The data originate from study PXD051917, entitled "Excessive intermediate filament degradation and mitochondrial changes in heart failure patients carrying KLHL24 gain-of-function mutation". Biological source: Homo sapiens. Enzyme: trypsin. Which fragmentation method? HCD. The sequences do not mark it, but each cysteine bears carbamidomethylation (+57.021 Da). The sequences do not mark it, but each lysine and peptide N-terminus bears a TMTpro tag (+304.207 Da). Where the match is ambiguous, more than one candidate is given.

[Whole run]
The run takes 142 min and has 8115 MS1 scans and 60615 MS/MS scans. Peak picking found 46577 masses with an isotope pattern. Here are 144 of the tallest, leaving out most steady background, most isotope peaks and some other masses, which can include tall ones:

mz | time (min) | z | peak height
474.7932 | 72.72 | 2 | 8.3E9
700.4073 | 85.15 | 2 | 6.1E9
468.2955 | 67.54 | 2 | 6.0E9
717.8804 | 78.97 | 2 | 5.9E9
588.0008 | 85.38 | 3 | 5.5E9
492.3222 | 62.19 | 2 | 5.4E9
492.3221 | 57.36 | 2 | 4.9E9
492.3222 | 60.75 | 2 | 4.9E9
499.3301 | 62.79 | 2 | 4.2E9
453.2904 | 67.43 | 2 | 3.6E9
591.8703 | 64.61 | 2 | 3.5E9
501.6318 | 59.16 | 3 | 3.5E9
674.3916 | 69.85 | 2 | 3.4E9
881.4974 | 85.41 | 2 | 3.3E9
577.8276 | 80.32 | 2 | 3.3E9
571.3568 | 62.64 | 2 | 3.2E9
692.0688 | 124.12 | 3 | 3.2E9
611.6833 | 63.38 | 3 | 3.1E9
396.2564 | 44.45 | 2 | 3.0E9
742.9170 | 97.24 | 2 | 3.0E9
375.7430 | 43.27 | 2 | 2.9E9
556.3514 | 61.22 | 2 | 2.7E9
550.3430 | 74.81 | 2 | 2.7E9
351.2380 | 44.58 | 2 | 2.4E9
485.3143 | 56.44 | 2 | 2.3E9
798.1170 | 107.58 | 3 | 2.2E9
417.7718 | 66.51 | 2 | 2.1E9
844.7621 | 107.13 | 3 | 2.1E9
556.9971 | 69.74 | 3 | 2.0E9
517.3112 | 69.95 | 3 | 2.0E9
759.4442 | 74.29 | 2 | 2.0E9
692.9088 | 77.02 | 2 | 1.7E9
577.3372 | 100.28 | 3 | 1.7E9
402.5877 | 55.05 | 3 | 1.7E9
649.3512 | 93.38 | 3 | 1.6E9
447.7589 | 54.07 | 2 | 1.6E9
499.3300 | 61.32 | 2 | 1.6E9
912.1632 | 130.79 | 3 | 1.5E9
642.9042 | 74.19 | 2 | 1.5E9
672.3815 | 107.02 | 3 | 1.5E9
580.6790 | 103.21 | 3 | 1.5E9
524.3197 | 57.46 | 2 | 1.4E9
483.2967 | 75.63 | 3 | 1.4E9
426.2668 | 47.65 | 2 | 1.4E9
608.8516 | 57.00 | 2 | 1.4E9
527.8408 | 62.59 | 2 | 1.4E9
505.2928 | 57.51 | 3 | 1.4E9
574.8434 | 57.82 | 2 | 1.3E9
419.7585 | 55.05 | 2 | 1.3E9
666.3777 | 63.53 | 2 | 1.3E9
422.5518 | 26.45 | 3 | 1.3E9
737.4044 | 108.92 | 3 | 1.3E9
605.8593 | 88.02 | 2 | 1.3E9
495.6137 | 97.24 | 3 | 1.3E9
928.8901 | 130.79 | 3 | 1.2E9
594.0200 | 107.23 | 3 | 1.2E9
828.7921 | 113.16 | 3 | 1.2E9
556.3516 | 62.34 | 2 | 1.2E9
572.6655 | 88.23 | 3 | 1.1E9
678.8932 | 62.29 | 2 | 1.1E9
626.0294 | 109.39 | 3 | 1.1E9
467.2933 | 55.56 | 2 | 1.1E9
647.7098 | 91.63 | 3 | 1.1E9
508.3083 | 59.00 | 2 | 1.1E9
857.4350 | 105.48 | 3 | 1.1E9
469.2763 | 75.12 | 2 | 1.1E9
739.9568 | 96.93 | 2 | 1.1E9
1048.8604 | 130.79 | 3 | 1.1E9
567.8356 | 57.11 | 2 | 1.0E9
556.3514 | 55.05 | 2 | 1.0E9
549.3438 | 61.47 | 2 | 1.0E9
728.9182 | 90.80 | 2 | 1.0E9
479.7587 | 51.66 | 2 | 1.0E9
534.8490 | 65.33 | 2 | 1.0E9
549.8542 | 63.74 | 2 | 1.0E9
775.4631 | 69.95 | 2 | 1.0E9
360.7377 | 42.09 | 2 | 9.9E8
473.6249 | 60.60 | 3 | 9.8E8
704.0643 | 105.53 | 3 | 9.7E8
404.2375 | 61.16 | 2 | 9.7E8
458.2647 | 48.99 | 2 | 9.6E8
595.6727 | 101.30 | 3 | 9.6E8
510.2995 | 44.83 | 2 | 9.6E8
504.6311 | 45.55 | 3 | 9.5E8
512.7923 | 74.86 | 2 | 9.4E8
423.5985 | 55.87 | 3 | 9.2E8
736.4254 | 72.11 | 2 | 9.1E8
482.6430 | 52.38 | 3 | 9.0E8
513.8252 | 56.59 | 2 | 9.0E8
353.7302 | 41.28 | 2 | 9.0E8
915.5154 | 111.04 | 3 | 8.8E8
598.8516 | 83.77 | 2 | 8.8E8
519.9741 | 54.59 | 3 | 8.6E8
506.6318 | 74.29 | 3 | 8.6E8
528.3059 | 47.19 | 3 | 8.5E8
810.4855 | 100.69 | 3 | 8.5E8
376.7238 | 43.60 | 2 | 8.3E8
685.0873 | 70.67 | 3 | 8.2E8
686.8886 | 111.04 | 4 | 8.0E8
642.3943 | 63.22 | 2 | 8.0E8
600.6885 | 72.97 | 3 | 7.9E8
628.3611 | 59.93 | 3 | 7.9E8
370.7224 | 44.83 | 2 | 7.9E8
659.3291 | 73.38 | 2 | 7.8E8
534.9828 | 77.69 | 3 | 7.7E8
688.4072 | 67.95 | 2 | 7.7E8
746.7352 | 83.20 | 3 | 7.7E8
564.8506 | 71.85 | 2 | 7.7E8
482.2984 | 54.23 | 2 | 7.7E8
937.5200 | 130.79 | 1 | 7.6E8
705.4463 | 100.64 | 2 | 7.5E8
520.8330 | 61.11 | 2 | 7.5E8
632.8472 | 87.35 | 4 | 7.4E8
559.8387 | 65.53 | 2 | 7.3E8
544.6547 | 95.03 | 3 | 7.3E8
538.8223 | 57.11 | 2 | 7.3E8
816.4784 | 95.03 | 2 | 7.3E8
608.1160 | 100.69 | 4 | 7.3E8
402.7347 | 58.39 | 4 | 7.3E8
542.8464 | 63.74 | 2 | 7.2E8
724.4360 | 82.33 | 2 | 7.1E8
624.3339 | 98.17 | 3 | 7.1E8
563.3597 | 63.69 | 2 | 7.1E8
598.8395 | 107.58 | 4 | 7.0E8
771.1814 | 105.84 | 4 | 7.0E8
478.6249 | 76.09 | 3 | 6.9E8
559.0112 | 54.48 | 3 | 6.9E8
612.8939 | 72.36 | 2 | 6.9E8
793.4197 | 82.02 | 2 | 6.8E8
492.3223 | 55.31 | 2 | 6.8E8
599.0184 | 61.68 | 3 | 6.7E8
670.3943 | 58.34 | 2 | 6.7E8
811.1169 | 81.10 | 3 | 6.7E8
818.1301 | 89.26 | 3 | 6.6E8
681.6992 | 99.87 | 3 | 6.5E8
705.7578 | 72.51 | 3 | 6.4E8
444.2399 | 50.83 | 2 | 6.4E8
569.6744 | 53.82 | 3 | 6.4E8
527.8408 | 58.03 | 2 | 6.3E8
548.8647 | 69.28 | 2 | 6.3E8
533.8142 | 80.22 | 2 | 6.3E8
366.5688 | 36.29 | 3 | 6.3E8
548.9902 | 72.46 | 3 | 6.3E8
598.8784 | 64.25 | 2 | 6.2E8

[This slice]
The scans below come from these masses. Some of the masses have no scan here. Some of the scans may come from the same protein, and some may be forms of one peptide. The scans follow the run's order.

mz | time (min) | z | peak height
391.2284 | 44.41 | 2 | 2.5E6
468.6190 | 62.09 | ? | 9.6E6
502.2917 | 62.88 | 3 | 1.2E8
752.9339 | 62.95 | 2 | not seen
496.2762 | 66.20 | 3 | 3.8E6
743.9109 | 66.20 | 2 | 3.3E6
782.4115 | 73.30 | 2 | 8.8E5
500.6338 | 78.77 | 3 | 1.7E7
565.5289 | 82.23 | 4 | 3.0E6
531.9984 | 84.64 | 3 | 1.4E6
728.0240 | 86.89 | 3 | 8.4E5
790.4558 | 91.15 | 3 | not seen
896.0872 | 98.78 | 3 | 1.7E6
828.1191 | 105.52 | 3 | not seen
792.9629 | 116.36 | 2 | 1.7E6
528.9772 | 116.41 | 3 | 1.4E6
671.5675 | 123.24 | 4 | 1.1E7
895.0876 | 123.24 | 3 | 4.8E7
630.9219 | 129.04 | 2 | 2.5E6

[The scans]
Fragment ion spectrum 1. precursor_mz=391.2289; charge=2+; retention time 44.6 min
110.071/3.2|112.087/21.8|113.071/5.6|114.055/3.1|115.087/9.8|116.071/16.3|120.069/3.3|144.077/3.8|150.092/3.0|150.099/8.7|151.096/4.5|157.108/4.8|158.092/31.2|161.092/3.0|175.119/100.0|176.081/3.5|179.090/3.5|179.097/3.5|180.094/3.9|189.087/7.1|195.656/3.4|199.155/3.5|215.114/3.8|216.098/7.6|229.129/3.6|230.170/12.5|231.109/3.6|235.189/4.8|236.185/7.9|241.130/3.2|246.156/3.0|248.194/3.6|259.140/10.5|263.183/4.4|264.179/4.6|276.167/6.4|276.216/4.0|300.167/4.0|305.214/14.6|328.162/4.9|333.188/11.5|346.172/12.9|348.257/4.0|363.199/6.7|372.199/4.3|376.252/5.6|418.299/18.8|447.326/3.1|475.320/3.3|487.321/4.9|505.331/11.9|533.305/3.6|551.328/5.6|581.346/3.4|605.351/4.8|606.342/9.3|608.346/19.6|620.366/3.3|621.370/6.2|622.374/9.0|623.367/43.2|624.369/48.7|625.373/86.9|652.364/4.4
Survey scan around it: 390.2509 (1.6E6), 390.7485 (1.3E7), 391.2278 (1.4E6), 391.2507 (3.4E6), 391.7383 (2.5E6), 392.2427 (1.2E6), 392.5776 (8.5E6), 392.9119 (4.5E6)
What each peak is: no assignments
First choice: no peptide assigned

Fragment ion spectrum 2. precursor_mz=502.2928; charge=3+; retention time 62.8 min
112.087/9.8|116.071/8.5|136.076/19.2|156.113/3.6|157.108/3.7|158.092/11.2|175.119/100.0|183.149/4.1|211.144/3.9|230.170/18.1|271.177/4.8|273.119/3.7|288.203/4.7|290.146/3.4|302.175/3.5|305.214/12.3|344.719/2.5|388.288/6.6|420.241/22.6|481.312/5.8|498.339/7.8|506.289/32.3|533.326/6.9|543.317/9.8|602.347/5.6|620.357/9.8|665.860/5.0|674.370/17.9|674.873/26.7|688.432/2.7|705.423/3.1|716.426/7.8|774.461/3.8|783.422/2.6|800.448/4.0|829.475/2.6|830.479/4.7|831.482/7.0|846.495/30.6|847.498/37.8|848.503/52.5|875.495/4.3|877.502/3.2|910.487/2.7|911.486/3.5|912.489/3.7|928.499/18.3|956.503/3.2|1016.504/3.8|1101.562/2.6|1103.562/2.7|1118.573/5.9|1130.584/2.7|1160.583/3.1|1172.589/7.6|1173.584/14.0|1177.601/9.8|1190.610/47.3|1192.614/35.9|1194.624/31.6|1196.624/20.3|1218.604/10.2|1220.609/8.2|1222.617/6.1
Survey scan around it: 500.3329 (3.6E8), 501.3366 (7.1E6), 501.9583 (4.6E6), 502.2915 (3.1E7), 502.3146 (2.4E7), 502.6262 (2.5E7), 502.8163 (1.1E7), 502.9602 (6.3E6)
What each peak is: {"R-NH3 immonium": 112.087, "Y immonium": 136.076, "y1-H2O": 157.108, "y1-NH3": 158.092, "y1": 175.119, "y2-NH3": 273.119, "y2": 290.146, "intact tag": 305.214, "b1": 420.241, "b2": 533.326, "y6^2": 543.317, "b3-H2O": 602.347, "b3": 620.357, "y3-NH3": 705.423, "b4": 783.422}
First choice: DLSYKDR - 99%
Protein: Four and a half LIM domains protein 2 (FHL2, Q14192)

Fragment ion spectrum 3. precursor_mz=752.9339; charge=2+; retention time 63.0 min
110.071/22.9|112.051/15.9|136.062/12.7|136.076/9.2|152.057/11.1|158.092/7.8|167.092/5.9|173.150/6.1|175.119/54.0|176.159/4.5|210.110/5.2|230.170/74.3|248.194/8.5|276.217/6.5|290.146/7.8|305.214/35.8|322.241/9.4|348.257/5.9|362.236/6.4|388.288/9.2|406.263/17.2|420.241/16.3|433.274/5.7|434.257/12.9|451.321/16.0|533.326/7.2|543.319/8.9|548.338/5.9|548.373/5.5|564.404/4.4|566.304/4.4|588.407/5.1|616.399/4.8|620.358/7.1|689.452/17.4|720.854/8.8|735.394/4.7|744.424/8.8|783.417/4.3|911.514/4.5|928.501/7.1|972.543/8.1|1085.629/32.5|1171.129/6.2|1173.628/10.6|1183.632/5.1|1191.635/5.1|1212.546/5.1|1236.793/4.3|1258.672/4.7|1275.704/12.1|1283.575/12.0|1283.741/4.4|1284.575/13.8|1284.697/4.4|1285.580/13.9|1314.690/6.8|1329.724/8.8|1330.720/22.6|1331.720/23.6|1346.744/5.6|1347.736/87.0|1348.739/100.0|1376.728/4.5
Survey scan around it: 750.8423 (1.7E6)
Same neutral mass as scan 2, at another charge and at about the same time. The peaks in common include that scan's b1, b2, b3, b4, y1, y2 and y6^2.
What each peak is: {"Y immonium": 136.076, "y1-NH3": 158.092, "y1": 175.119, "y2": 290.146, "intact tag": 305.214, "b1": 420.241, "y4-H2O^2": 434.257, "b2": 533.326, "y6^2": 543.319, "b3": 620.358, "parent-NH3^2": 744.424, "b4": 783.417, "y5": 972.543, "y6": 1085.629}
First choice: DLSYKDR - 95%
Protein: Four and a half LIM domains protein 2 (FHL2, Q14192)

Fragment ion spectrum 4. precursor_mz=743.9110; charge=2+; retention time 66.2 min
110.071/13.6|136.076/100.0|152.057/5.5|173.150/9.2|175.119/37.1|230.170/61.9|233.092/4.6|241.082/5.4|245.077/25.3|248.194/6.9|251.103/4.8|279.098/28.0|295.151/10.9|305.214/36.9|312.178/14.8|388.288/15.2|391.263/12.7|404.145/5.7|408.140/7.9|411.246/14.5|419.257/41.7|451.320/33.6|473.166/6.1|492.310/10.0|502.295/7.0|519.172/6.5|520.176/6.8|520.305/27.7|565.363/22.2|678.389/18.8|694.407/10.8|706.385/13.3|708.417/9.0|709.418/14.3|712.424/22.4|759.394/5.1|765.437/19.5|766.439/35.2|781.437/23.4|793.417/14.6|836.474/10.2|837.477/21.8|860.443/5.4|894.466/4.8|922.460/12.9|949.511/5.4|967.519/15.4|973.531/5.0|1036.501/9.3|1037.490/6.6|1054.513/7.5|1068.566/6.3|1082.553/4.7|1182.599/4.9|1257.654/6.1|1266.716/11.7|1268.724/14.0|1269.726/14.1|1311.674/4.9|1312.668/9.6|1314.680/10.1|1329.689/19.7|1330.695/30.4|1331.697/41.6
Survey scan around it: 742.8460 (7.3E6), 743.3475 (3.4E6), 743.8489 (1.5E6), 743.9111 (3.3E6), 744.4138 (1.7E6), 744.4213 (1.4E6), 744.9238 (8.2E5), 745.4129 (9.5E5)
What each peak is: {"intact tag": 305.214, "a1": 391.263, "b1": 419.257, "y1": 451.320, "a2": 492.310, "b2-H2O": 502.295, "b2": 520.305, "y2": 565.363, "a3": 678.389, "y3": 694.407, "b3": 706.385, "y4": 781.437, "b4": 793.417, "a5": 894.466, "b5": 922.460, "y5-H2O": 949.511, "y5": 967.519, "b6": 1036.501, "y6": 1068.566}
First choice: NTWSENK - 99%
Protein: Proline-rich protein PRCC (PRCC, Q92733)

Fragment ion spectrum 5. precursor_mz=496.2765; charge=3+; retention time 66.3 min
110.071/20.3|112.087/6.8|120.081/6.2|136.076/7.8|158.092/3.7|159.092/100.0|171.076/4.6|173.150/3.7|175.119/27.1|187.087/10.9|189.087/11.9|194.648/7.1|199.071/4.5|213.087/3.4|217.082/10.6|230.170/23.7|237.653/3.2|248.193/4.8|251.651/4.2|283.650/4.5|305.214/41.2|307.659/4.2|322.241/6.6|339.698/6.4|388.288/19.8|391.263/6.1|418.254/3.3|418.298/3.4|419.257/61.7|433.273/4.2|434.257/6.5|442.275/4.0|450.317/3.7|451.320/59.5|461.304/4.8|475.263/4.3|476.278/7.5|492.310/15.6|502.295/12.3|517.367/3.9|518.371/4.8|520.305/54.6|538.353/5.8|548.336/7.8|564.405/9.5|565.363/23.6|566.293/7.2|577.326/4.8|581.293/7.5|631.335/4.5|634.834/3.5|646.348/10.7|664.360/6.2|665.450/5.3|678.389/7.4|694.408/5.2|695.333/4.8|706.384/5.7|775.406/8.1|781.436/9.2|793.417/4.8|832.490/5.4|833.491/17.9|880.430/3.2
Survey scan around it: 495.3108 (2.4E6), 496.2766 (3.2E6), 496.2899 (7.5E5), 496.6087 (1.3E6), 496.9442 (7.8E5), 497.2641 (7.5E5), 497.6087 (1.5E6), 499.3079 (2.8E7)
Same neutral mass as scan 4, in a different charge state and at about the same time. Shared peaks include scan 4's b1, b2, b3, b4, y1, y2, y3 and y4.
What each peak is: {"W immonium": 159.092, "internal SE-CO": 189.087, "internal SE-H2O": 199.071, "internal SE": 217.082, "intact tag": 305.214, "a1": 391.263, "b1": 419.257, "y1": 451.320, "a2": 492.310, "b2-H2O": 502.295, "b2": 520.305, "y2-NH3": 548.336, "y2": 565.363, "a3": 678.389, "y3": 694.408, "b3": 706.384, "b4-H2O": 775.406, "y4": 781.436, "b4": 793.417}
First choice: NTWSENK - 99%
Protein: Proline-rich protein PRCC (PRCC, Q92733)

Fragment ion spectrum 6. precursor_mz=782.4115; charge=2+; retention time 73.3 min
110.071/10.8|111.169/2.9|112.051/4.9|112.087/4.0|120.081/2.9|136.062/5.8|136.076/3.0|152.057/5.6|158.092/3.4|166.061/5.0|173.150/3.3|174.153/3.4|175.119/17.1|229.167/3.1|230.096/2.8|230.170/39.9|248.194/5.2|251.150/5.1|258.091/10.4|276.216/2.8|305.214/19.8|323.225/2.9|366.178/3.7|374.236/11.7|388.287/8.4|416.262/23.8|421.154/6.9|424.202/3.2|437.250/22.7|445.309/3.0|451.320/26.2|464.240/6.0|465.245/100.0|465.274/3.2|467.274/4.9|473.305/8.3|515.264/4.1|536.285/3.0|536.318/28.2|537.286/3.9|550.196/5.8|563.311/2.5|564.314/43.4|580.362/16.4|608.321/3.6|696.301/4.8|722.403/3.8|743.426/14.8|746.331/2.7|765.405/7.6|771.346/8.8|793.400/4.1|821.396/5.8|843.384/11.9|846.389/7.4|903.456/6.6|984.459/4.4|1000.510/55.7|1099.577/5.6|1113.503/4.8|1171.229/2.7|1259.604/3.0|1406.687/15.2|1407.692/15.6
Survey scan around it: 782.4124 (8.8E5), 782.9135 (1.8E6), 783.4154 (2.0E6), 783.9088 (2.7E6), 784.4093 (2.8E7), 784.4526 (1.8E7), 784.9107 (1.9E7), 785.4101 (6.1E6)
What each peak is: {"Y immonium": 136.076, "internal PC-CO": 230.096, "internal PC": 258.091, "intact tag": 305.214, "internal PCY": 421.154, "a1": 437.250, "y1": 451.320, "b1": 465.245, "a2": 536.318, "internal PCYE": 550.196, "b2": 564.314, "y2": 580.362, "y3": 743.426, "a4": 793.400, "b4": 821.396, "y4": 903.456, "b5": 984.459, "y5": 1000.510, "y6": 1099.577, "b6": 1113.503}
First choice: CVPCYEK - 99%
Protein: Four and a half LIM domains protein 2 (FHL2, Q14192)

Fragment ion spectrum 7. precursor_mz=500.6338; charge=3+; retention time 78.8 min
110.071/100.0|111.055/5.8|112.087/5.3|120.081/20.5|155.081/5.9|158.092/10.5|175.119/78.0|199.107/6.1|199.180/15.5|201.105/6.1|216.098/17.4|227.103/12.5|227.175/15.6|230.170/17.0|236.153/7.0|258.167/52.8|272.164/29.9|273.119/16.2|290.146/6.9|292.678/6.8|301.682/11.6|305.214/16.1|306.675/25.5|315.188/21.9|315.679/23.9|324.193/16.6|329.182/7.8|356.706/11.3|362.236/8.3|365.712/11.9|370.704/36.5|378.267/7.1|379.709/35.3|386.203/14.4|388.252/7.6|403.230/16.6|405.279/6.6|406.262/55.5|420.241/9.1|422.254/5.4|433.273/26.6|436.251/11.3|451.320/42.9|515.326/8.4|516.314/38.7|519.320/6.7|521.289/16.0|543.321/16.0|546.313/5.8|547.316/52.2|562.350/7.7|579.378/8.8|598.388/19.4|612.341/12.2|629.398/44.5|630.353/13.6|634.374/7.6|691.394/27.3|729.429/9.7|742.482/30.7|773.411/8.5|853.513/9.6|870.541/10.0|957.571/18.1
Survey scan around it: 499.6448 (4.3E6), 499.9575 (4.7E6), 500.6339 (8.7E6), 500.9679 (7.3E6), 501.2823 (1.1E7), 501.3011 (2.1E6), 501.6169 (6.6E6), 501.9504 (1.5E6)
What each peak is: {"H immonium": 110.071, "R-NH3 immonium": 112.087, "y1-NH3": 158.092, "y1": 175.119, "internal LL-CO": 199.180, "internal SQ": 216.098, "internal LL": 227.175, "b2^2": 272.164, "y2-NH3": 273.119, "y2": 290.146, "intact tag": 305.214, "b3-H2O^2": 306.675, "b3^2": 315.679, "internal SQL": 329.182, "b4-H2O^2": 370.704, "a1": 378.267, "b4^2": 379.709, "y3-NH3": 386.203, "y3": 403.230, "b1": 406.262, "b5^2": 436.251, "a2": 515.326, "y4": 516.314, "b2": 543.321, "b3-H2O": 612.341, "y5": 629.398, "b3": 630.353, "y6": 742.482, "y7-NH3": 853.513, "y7": 870.541, "y8": 957.571}
First choice: THSQLLIIDR - 99%
Protein: Syntaxin-binding protein 3 (STXBP3, O00186)

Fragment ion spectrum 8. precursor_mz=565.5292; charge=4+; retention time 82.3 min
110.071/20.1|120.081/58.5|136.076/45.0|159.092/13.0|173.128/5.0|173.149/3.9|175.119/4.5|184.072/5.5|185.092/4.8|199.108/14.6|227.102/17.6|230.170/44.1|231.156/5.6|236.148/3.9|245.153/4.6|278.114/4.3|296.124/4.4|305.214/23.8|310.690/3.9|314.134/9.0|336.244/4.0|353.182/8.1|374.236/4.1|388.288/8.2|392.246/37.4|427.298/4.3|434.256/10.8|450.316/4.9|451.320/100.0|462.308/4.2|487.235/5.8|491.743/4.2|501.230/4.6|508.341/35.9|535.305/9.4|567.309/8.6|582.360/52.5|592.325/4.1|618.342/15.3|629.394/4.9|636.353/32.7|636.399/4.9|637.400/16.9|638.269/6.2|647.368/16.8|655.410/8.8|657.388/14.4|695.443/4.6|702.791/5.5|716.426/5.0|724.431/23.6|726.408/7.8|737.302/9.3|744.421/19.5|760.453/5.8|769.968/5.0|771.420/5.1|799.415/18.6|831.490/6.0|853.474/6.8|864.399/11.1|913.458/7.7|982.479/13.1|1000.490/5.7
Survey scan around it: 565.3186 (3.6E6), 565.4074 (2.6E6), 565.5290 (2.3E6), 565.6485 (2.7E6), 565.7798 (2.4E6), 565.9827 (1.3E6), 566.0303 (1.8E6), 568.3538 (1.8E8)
What each peak is: {"H immonium": 110.071, "F immonium": 120.081, "intact tag": 305.214, "y1": 451.320, "b5^2": 501.230, "y2": 508.341, "b2": 567.309, "b7^2": 638.269, "y3": 655.410, "b8^2": 702.791, "b9-H2O^2": 737.302, "b4": 864.399}
First choice: FDCHHCNESLFGK - 99%
Protein: Four and a half LIM domains protein 2 (FHL2, Q14192)
Looks chimeric with: SPPASPESWK/3 at m/z 565.32, with y2 637.400, b4 657.388, y3 724.431, b5 744.421, y4 853.474

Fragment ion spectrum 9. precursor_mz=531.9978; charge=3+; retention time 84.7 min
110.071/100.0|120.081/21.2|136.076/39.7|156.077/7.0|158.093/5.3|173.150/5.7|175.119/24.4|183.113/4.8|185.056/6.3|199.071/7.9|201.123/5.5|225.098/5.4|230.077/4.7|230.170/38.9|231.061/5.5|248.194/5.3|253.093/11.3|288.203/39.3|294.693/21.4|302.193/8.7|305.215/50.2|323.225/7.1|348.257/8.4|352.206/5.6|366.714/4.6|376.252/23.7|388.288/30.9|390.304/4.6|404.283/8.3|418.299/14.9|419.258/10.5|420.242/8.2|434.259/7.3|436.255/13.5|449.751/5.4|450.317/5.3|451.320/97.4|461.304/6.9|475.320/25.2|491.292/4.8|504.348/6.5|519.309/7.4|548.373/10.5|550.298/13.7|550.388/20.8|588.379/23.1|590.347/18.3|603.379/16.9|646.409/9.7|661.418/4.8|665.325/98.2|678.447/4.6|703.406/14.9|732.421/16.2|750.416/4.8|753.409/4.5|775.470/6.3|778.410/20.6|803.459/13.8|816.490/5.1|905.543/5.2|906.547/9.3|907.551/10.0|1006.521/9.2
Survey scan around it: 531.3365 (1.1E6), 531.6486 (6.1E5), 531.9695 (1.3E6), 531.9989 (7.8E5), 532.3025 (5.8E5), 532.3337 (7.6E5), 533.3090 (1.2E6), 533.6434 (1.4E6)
What each peak is: {"intact tag": 305.215, "a1": 348.257, "b1": 376.252, "y1": 451.320, "b2": 475.320, "y2": 550.388, "b3": 603.379, "y3-NH3": 661.418, "y3": 678.447, "b4": 732.421, "b5": 803.459}
First choice: AVQEAIQVK - 99%
Protein: Serine/threonine-protein kinase SMG1 (SMG1, Q96Q15)

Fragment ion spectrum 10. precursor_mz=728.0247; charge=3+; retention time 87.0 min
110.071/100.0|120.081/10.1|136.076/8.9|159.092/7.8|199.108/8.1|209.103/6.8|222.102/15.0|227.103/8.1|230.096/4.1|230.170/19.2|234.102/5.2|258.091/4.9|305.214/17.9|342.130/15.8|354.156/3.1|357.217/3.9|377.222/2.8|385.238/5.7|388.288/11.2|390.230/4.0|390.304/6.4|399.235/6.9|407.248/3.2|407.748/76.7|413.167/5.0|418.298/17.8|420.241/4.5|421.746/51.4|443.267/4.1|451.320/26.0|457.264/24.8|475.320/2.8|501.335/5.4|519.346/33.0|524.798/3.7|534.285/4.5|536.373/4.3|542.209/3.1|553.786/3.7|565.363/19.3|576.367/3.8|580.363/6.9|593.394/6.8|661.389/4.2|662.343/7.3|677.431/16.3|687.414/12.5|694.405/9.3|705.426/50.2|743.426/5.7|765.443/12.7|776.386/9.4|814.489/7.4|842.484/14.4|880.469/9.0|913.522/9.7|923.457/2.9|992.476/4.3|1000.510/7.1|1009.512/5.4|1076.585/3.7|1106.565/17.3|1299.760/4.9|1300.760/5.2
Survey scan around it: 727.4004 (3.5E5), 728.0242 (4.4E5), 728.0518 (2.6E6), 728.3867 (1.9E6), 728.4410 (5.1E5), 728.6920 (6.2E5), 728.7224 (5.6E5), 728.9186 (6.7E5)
Relative to scan 6, this peptide measures about 618.24 Da heavier. The peaks in common include scan 6's y1, y2, y3 and y5.
What each peak is: {"F immonium": 120.081, "Y immonium": 136.076, "intact tag": 305.214, "b1": 420.241, "y1": 451.320, "b2": 534.285, "y2": 580.363, "b3": 662.343, "y3": 743.426, "b4": 776.386, "b5": 923.457, "y5": 1000.510}
First choice: DNQNFCVPCYEK - 90%
Protein: Four and a half LIM domains protein 2 (FHL2, Q14192)
Looks chimeric with: LTWHAYPEDAENK/3 at m/z 728.05, with b2 519.346, y2 565.363, y3 694.405, b3 705.426, y4 765.443, b4 842.484, y5 880.469, b5 913.522, y6 1009.512, b6 1076.585, y7 1106.565

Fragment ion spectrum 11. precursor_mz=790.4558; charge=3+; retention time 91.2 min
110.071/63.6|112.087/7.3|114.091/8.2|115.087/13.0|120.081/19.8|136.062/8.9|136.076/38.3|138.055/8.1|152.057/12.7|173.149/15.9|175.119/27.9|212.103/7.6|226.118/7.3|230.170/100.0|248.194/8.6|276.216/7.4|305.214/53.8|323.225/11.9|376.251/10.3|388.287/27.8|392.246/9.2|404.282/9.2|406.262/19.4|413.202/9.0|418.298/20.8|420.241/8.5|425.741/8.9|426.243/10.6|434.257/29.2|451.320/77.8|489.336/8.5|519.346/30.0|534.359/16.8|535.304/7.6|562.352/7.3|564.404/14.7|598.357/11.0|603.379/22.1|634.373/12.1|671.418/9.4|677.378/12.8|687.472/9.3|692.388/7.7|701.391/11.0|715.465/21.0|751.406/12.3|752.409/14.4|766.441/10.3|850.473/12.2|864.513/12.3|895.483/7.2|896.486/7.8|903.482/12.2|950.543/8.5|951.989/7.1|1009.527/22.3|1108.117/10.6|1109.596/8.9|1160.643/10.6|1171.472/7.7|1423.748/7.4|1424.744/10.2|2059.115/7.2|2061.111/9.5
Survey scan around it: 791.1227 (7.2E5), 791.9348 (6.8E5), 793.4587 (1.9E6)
What each peak is: {"F immonium": 120.081, "Y immonium": 136.076, "intact tag": 305.214, "a1": 406.262, "b1": 434.257, "y1": 451.320, "b2": 535.304, "y2": 564.404, "b5^2": 598.357, "b3": 634.373, "y5": 864.513, "b10^2": 903.482}
First choice: ETVKEFYGENIK - 99%
Protein: Aldehyde dehydrogenase family 3 member A2 (ALDH3A2, P51648)

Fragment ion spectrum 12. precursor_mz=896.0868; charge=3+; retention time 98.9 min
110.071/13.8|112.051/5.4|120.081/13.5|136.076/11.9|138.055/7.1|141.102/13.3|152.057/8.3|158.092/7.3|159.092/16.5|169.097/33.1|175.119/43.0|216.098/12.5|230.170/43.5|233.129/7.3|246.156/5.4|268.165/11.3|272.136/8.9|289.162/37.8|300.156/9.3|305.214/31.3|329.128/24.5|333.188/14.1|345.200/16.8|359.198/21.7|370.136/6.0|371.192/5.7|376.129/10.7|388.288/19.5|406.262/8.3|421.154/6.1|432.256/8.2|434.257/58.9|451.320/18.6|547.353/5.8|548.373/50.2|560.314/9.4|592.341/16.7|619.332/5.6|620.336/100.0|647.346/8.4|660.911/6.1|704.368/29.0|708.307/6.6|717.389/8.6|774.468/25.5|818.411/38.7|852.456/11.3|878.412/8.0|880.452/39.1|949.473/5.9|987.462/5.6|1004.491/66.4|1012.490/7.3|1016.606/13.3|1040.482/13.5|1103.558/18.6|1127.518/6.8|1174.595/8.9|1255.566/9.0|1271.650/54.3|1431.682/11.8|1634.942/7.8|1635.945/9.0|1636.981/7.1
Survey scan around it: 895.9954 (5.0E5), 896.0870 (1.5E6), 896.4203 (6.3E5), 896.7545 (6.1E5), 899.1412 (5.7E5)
What each peak is: {"Y immonium": 136.076, "internal PA-CO": 141.102, "y1-NH3": 158.092, "W immonium": 159.092, "internal PA": 169.097, "y1": 175.119, "internal SQ": 216.098, "y2": 246.156, "internal PAV": 268.165, "intact tag": 305.214, "internal CPA": 329.128, "y3": 333.188, "internal CSQ": 376.129, "a1": 406.262, "internal PYC": 421.154, "y4": 432.256, "b1": 434.257, "y6": 560.314, "a2": 592.341, "b2": 620.336, "y7": 647.346, "y8": 704.368, "b3": 717.389, "y9": 818.411, "a4": 852.456, "b4": 880.452, "y10-NH3": 987.462, "y10": 1004.491, "a5": 1012.490, "b5": 1040.482, "y11": 1103.558, "b6": 1127.518, "y12": 1174.595, "b7": 1255.566, "y13": 1271.650, "y14": 1431.682}
First choice: EWPYCSQCPAVWNGSGAVSAR - 99%
Protein: Syntaxin-binding protein 3 (STXBP3, O00186)

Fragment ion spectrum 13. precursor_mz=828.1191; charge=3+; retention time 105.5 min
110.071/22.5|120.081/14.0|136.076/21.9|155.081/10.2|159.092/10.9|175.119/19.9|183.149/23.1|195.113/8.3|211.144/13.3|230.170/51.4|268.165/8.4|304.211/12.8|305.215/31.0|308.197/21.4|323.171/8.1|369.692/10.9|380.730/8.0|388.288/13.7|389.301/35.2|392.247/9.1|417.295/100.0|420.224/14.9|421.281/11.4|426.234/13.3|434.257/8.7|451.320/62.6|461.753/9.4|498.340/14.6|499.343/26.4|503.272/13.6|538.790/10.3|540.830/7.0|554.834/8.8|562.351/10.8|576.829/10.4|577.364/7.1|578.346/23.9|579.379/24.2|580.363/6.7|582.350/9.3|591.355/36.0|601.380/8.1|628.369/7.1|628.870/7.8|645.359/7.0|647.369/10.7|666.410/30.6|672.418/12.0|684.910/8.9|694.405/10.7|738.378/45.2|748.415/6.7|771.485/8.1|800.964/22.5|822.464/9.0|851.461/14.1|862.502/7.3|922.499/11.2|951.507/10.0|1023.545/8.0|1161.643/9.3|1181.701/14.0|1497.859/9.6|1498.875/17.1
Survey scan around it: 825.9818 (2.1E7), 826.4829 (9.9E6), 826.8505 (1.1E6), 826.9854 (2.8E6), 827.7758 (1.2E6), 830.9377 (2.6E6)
What each peak is: {"intact tag": 305.215, "b1": 392.247, "y1": 451.320, "y2-NH3": 562.351, "b3": 578.346, "y2": 579.379, "y3": 694.405, "b4": 738.378, "y4": 822.464, "b5": 851.461, "b6": 922.499, "y5": 951.507, "b7": 1023.545, "y7": 1161.643}
First choice: SSVCLATALNPIEQDQK - 99%
Protein: Serine/threonine-protein kinase SMG1 (SMG1, Q96Q15)

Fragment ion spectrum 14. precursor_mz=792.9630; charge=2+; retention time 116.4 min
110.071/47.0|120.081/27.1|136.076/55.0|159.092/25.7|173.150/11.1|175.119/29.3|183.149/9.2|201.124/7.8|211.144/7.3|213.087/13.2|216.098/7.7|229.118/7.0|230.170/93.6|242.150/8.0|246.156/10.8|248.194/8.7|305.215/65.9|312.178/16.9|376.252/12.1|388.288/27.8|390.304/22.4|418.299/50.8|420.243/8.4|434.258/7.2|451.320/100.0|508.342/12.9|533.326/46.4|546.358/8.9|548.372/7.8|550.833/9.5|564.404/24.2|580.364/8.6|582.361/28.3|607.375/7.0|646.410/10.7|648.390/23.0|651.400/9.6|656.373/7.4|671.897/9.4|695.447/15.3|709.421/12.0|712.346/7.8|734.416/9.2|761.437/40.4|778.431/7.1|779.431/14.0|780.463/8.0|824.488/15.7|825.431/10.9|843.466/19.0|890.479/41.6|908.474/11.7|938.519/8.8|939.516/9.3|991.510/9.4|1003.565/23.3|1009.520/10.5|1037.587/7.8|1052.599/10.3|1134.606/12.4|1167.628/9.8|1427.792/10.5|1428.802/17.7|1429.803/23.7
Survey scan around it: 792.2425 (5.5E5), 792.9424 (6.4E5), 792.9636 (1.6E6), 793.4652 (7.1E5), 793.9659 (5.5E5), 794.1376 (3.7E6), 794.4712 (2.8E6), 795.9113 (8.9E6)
What each peak is: {"intact tag": 305.215, "a1": 390.304, "b1": 418.299, "y1": 451.320, "b2": 533.326, "y2": 582.361, "b3": 646.410, "y3": 695.447, "b4": 761.437, "y4": 824.488, "b5": 890.479, "y5": 939.516, "b6": 1003.565, "y6": 1052.599, "b7": 1134.606, "y7": 1167.628}
First choice: IDLDELMK - 99%
Protein: Cotranscriptional regulator ARB2A (ARB2A, Q8WUF8)

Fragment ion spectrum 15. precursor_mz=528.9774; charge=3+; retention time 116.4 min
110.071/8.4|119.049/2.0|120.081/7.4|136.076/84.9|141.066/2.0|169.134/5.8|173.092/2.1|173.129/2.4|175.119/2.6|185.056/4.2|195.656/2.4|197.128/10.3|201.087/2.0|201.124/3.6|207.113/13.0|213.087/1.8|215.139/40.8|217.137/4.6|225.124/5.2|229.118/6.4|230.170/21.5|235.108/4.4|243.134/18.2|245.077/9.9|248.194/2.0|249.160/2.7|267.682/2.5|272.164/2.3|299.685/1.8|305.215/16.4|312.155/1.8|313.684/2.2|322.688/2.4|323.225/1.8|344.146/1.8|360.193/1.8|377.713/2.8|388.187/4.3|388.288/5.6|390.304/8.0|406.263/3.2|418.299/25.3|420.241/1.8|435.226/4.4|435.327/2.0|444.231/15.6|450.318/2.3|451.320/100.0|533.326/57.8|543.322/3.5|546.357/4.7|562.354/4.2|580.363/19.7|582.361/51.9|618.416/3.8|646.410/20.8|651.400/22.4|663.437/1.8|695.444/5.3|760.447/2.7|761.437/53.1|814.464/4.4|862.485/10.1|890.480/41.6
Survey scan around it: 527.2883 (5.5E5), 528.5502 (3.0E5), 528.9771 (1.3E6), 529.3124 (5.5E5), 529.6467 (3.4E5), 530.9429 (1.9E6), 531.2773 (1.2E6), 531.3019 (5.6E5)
Same neutral mass as scan 14, at another charge and at about the same time. The peaks in common include scan 14's b1, b2, b3, b4, b5, y1, y2 and y3.
What each peak is: {"internal DL-CO": 201.124, "internal EL-CO": 215.139, "internal EL-H2O": 225.124, "internal DL": 229.118, "internal EL": 243.134, "internal DE": 245.077, "intact tag": 305.215, "internal DLD": 344.146, "a1": 390.304, "b1": 418.299, "y1": 451.320, "b2": 533.326, "y2": 582.361, "a3": 618.416, "b3": 646.410, "y3": 695.444, "b4": 761.437, "a5": 862.485, "b5": 890.480}
First choice: IDLDELMK - 99%
Protein: Cotranscriptional regulator ARB2A (ARB2A, Q8WUF8)

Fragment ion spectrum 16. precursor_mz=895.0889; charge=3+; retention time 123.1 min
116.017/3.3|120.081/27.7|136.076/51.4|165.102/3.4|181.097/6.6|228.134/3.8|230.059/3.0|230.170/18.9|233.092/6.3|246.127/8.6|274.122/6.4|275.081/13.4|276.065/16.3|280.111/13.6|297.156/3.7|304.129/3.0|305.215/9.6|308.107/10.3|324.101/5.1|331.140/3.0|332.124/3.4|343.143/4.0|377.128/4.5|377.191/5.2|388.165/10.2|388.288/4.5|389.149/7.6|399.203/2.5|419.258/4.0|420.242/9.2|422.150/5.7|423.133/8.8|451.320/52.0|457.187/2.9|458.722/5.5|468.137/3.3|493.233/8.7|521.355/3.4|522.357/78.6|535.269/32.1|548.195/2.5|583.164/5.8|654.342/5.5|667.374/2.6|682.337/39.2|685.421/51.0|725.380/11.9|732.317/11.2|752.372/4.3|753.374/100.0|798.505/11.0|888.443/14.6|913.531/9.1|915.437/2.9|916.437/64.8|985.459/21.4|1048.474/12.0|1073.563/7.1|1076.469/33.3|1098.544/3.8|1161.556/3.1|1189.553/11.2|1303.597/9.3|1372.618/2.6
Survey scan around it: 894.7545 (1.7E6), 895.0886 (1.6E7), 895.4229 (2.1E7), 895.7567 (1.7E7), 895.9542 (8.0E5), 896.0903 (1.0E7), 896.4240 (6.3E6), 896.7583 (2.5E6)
What each peak is: {"F immonium": 120.081, "Y immonium": 136.076, "internal LN": 228.134, "internal CL-CO": 246.127, "internal CL": 274.122, "internal NC": 275.081, "internal CD": 276.065, "internal CF-CO": 280.111, "intact tag": 305.215, "internal CF": 308.107, "internal YC": 324.101, "internal CLN": 388.165, "internal CDL": 389.149, "b1": 420.242, "internal NCF": 422.150, "internal FCD": 423.133, "y1": 451.320, "internal CFC": 468.137, "y2": 522.357, "b2": 535.269, "internal CLNC": 548.195, "internal CFCD": 583.164, "a3": 654.342, "b3": 682.337, "y3": 685.421, "a4": 725.380, "b4": 753.374, "y4": 798.505, "a5": 888.443, "y5": 913.531, "b5": 916.437, "a6": 1048.474, "y6": 1073.563, "b6": 1076.469, "a7": 1161.556, "b7": 1189.553, "b8": 1303.597}
First choice: DDFAYCLNCFCDLYAK - 99%
Protein: Four and a half LIM domains protein 2 (FHL2, Q14192)

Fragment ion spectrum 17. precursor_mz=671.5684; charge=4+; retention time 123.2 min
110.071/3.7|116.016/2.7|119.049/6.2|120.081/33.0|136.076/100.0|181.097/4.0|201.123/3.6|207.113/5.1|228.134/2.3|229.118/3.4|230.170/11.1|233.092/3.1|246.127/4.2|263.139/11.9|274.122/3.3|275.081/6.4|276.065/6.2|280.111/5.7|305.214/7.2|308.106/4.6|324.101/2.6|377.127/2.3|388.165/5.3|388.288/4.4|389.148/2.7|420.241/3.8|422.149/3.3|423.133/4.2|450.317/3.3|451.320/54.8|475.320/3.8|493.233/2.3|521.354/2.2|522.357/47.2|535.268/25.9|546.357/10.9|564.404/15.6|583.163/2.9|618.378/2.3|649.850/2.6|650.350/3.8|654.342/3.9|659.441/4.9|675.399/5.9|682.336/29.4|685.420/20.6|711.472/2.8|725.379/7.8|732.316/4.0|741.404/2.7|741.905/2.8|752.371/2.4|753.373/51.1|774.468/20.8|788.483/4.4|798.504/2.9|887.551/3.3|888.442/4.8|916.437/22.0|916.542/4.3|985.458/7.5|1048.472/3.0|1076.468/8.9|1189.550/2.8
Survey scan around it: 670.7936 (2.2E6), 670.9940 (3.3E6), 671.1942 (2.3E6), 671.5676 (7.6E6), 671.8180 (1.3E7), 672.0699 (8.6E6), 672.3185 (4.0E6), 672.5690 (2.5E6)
Same neutral mass as scan 16, at another charge and at about the same time. The peaks in common include scan 16's b4, b5, b6, b7, y1, y2, y3 and y4.
What each peak is: {"F immonium": 120.081, "Y immonium": 136.076, "internal DL-CO": 201.123, "internal LN": 228.134, "internal DL": 229.118, "internal CL-CO": 246.127, "internal CL": 274.122, "internal NC": 275.081, "internal CD": 276.065, "internal CF-CO": 280.111, "intact tag": 305.214, "internal CF": 308.106, "internal YC": 324.101, "internal CLN": 388.165, "internal CDL": 389.148, "b1": 420.241, "internal NCF": 422.149, "internal FCD": 423.133, "y1": 451.320, "y2": 522.357, "b2": 535.268, "internal CFCD": 583.163, "a3": 654.342, "b3": 682.336, "y3": 685.420, "a4": 725.379, "b4": 753.373, "y4": 798.504, "a5": 888.442, "b5": 916.437, "a6": 1048.472, "b6": 1076.468, "b7": 1189.550}
First choice: DDFAYCLNCFCDLYAK - 99%
Protein: Four and a half LIM domains protein 2 (FHL2, Q14192)
Looks chimeric with: GLALDLEDGNFLK/3 at m/z 671.72, with b2 475.320, b3 546.357, y2 564.404, b4 659.441, y3 711.472, b5 774.468, b6 887.551

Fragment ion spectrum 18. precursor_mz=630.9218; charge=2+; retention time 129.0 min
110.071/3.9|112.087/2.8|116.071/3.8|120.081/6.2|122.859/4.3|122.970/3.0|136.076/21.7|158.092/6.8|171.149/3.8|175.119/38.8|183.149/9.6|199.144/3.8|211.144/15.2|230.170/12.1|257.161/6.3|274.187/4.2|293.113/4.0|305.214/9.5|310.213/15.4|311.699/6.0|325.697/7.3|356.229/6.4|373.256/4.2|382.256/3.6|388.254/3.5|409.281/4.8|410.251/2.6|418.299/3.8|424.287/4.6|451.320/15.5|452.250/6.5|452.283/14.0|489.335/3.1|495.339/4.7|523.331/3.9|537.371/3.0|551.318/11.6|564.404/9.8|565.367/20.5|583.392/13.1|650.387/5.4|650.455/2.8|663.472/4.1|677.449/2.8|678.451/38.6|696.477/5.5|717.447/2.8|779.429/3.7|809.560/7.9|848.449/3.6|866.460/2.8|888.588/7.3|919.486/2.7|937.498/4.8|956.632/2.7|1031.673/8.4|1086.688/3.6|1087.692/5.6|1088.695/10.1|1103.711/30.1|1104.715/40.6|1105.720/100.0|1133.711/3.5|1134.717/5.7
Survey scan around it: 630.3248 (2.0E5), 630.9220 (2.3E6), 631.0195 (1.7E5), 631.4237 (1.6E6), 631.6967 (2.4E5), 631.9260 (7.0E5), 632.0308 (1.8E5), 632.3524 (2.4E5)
What each peak is: {"R-NH3 immonium": 112.087, "F immonium": 120.081, "y1-NH3": 158.092, "y1": 175.119, "y2-NH3": 257.161, "y2": 274.187, "intact tag": 305.214, "internal PIV": 310.213, "y3-NH3": 356.229, "y3": 373.256, "internal PIVV": 409.281, "a1": 424.287, "b1": 452.283, "a2": 537.371, "b2": 565.367, "y5": 583.392, "a3": 650.455, "b3": 678.451, "y6": 696.477, "y7": 809.560, "b5": 888.588}
First choice: FLLPIVVR - 99%
Protein: Serine/threonine-protein phosphatase 4 regulatory subunit 1 (PPP4R1, Q8TF05)
Looks chimeric with: M[Oxidation]VVESAYEVIK/3 at m/z 631.36, with y1 451.320, b2 551.318, y2 564.404, b3 650.387, y3 663.472, b4 779.429, b5 866.460, b6 937.498

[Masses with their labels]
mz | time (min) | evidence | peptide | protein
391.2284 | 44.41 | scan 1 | not assigned | -
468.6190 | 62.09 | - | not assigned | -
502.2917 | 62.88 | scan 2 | DLSYKDR | FHL2
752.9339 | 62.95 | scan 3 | DLSYKDR | FHL2
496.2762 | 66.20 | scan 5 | NTWSENK | PRCC
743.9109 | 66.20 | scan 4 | NTWSENK | PRCC
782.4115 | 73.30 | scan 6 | CVPCYEK | FHL2
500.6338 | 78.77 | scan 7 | THSQLLIIDR | STXBP3
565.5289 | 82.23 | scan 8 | FDCHHCNESLFGK | FHL2
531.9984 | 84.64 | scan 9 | AVQEAIQVK | SMG1
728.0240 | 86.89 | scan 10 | DNQNFCVPCYEK | FHL2
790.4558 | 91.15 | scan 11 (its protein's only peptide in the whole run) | ETVKEFYGENIK | ALDH3A2 (rests on one peptide)
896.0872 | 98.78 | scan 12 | EWPYCSQCPAVWNGSGAVSAR | STXBP3
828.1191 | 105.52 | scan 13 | SSVCLATALNPIEQDQK | SMG1
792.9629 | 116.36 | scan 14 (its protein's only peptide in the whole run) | IDLDELMK | ARB2A (rests on one peptide)
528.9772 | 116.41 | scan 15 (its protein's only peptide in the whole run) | IDLDELMK | ARB2A (rests on one peptide)
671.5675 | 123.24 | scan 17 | DDFAYCLNCFCDLYAK | FHL2
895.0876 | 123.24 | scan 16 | DDFAYCLNCFCDLYAK | FHL2
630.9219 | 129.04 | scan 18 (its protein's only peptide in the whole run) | FLLPIVVR | PPP4R1 (rests on one peptide)

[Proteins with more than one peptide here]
- Scans 2, 3, 6, 8, 10, 16 and 17: 5 peptides of Four and a half LIM domains protein 2 (FHL2, Q14192). These scans cover residues 5-17, 53-59, 145-156 and 204-219 of its 279 residues.
- Scans 7 and 12: 2 peptides of Syntaxin-binding protein 3 (STXBP3, O00186). These scans cover residues 231-240 and 494-514 of its 592 residues.
- Scans 9 and 13: 2 peptides of Serine/threonine-protein kinase SMG1 (SMG1, Q96Q15). These scans cover residues 1296-1312 and 2548-2556 of its 3661 residues.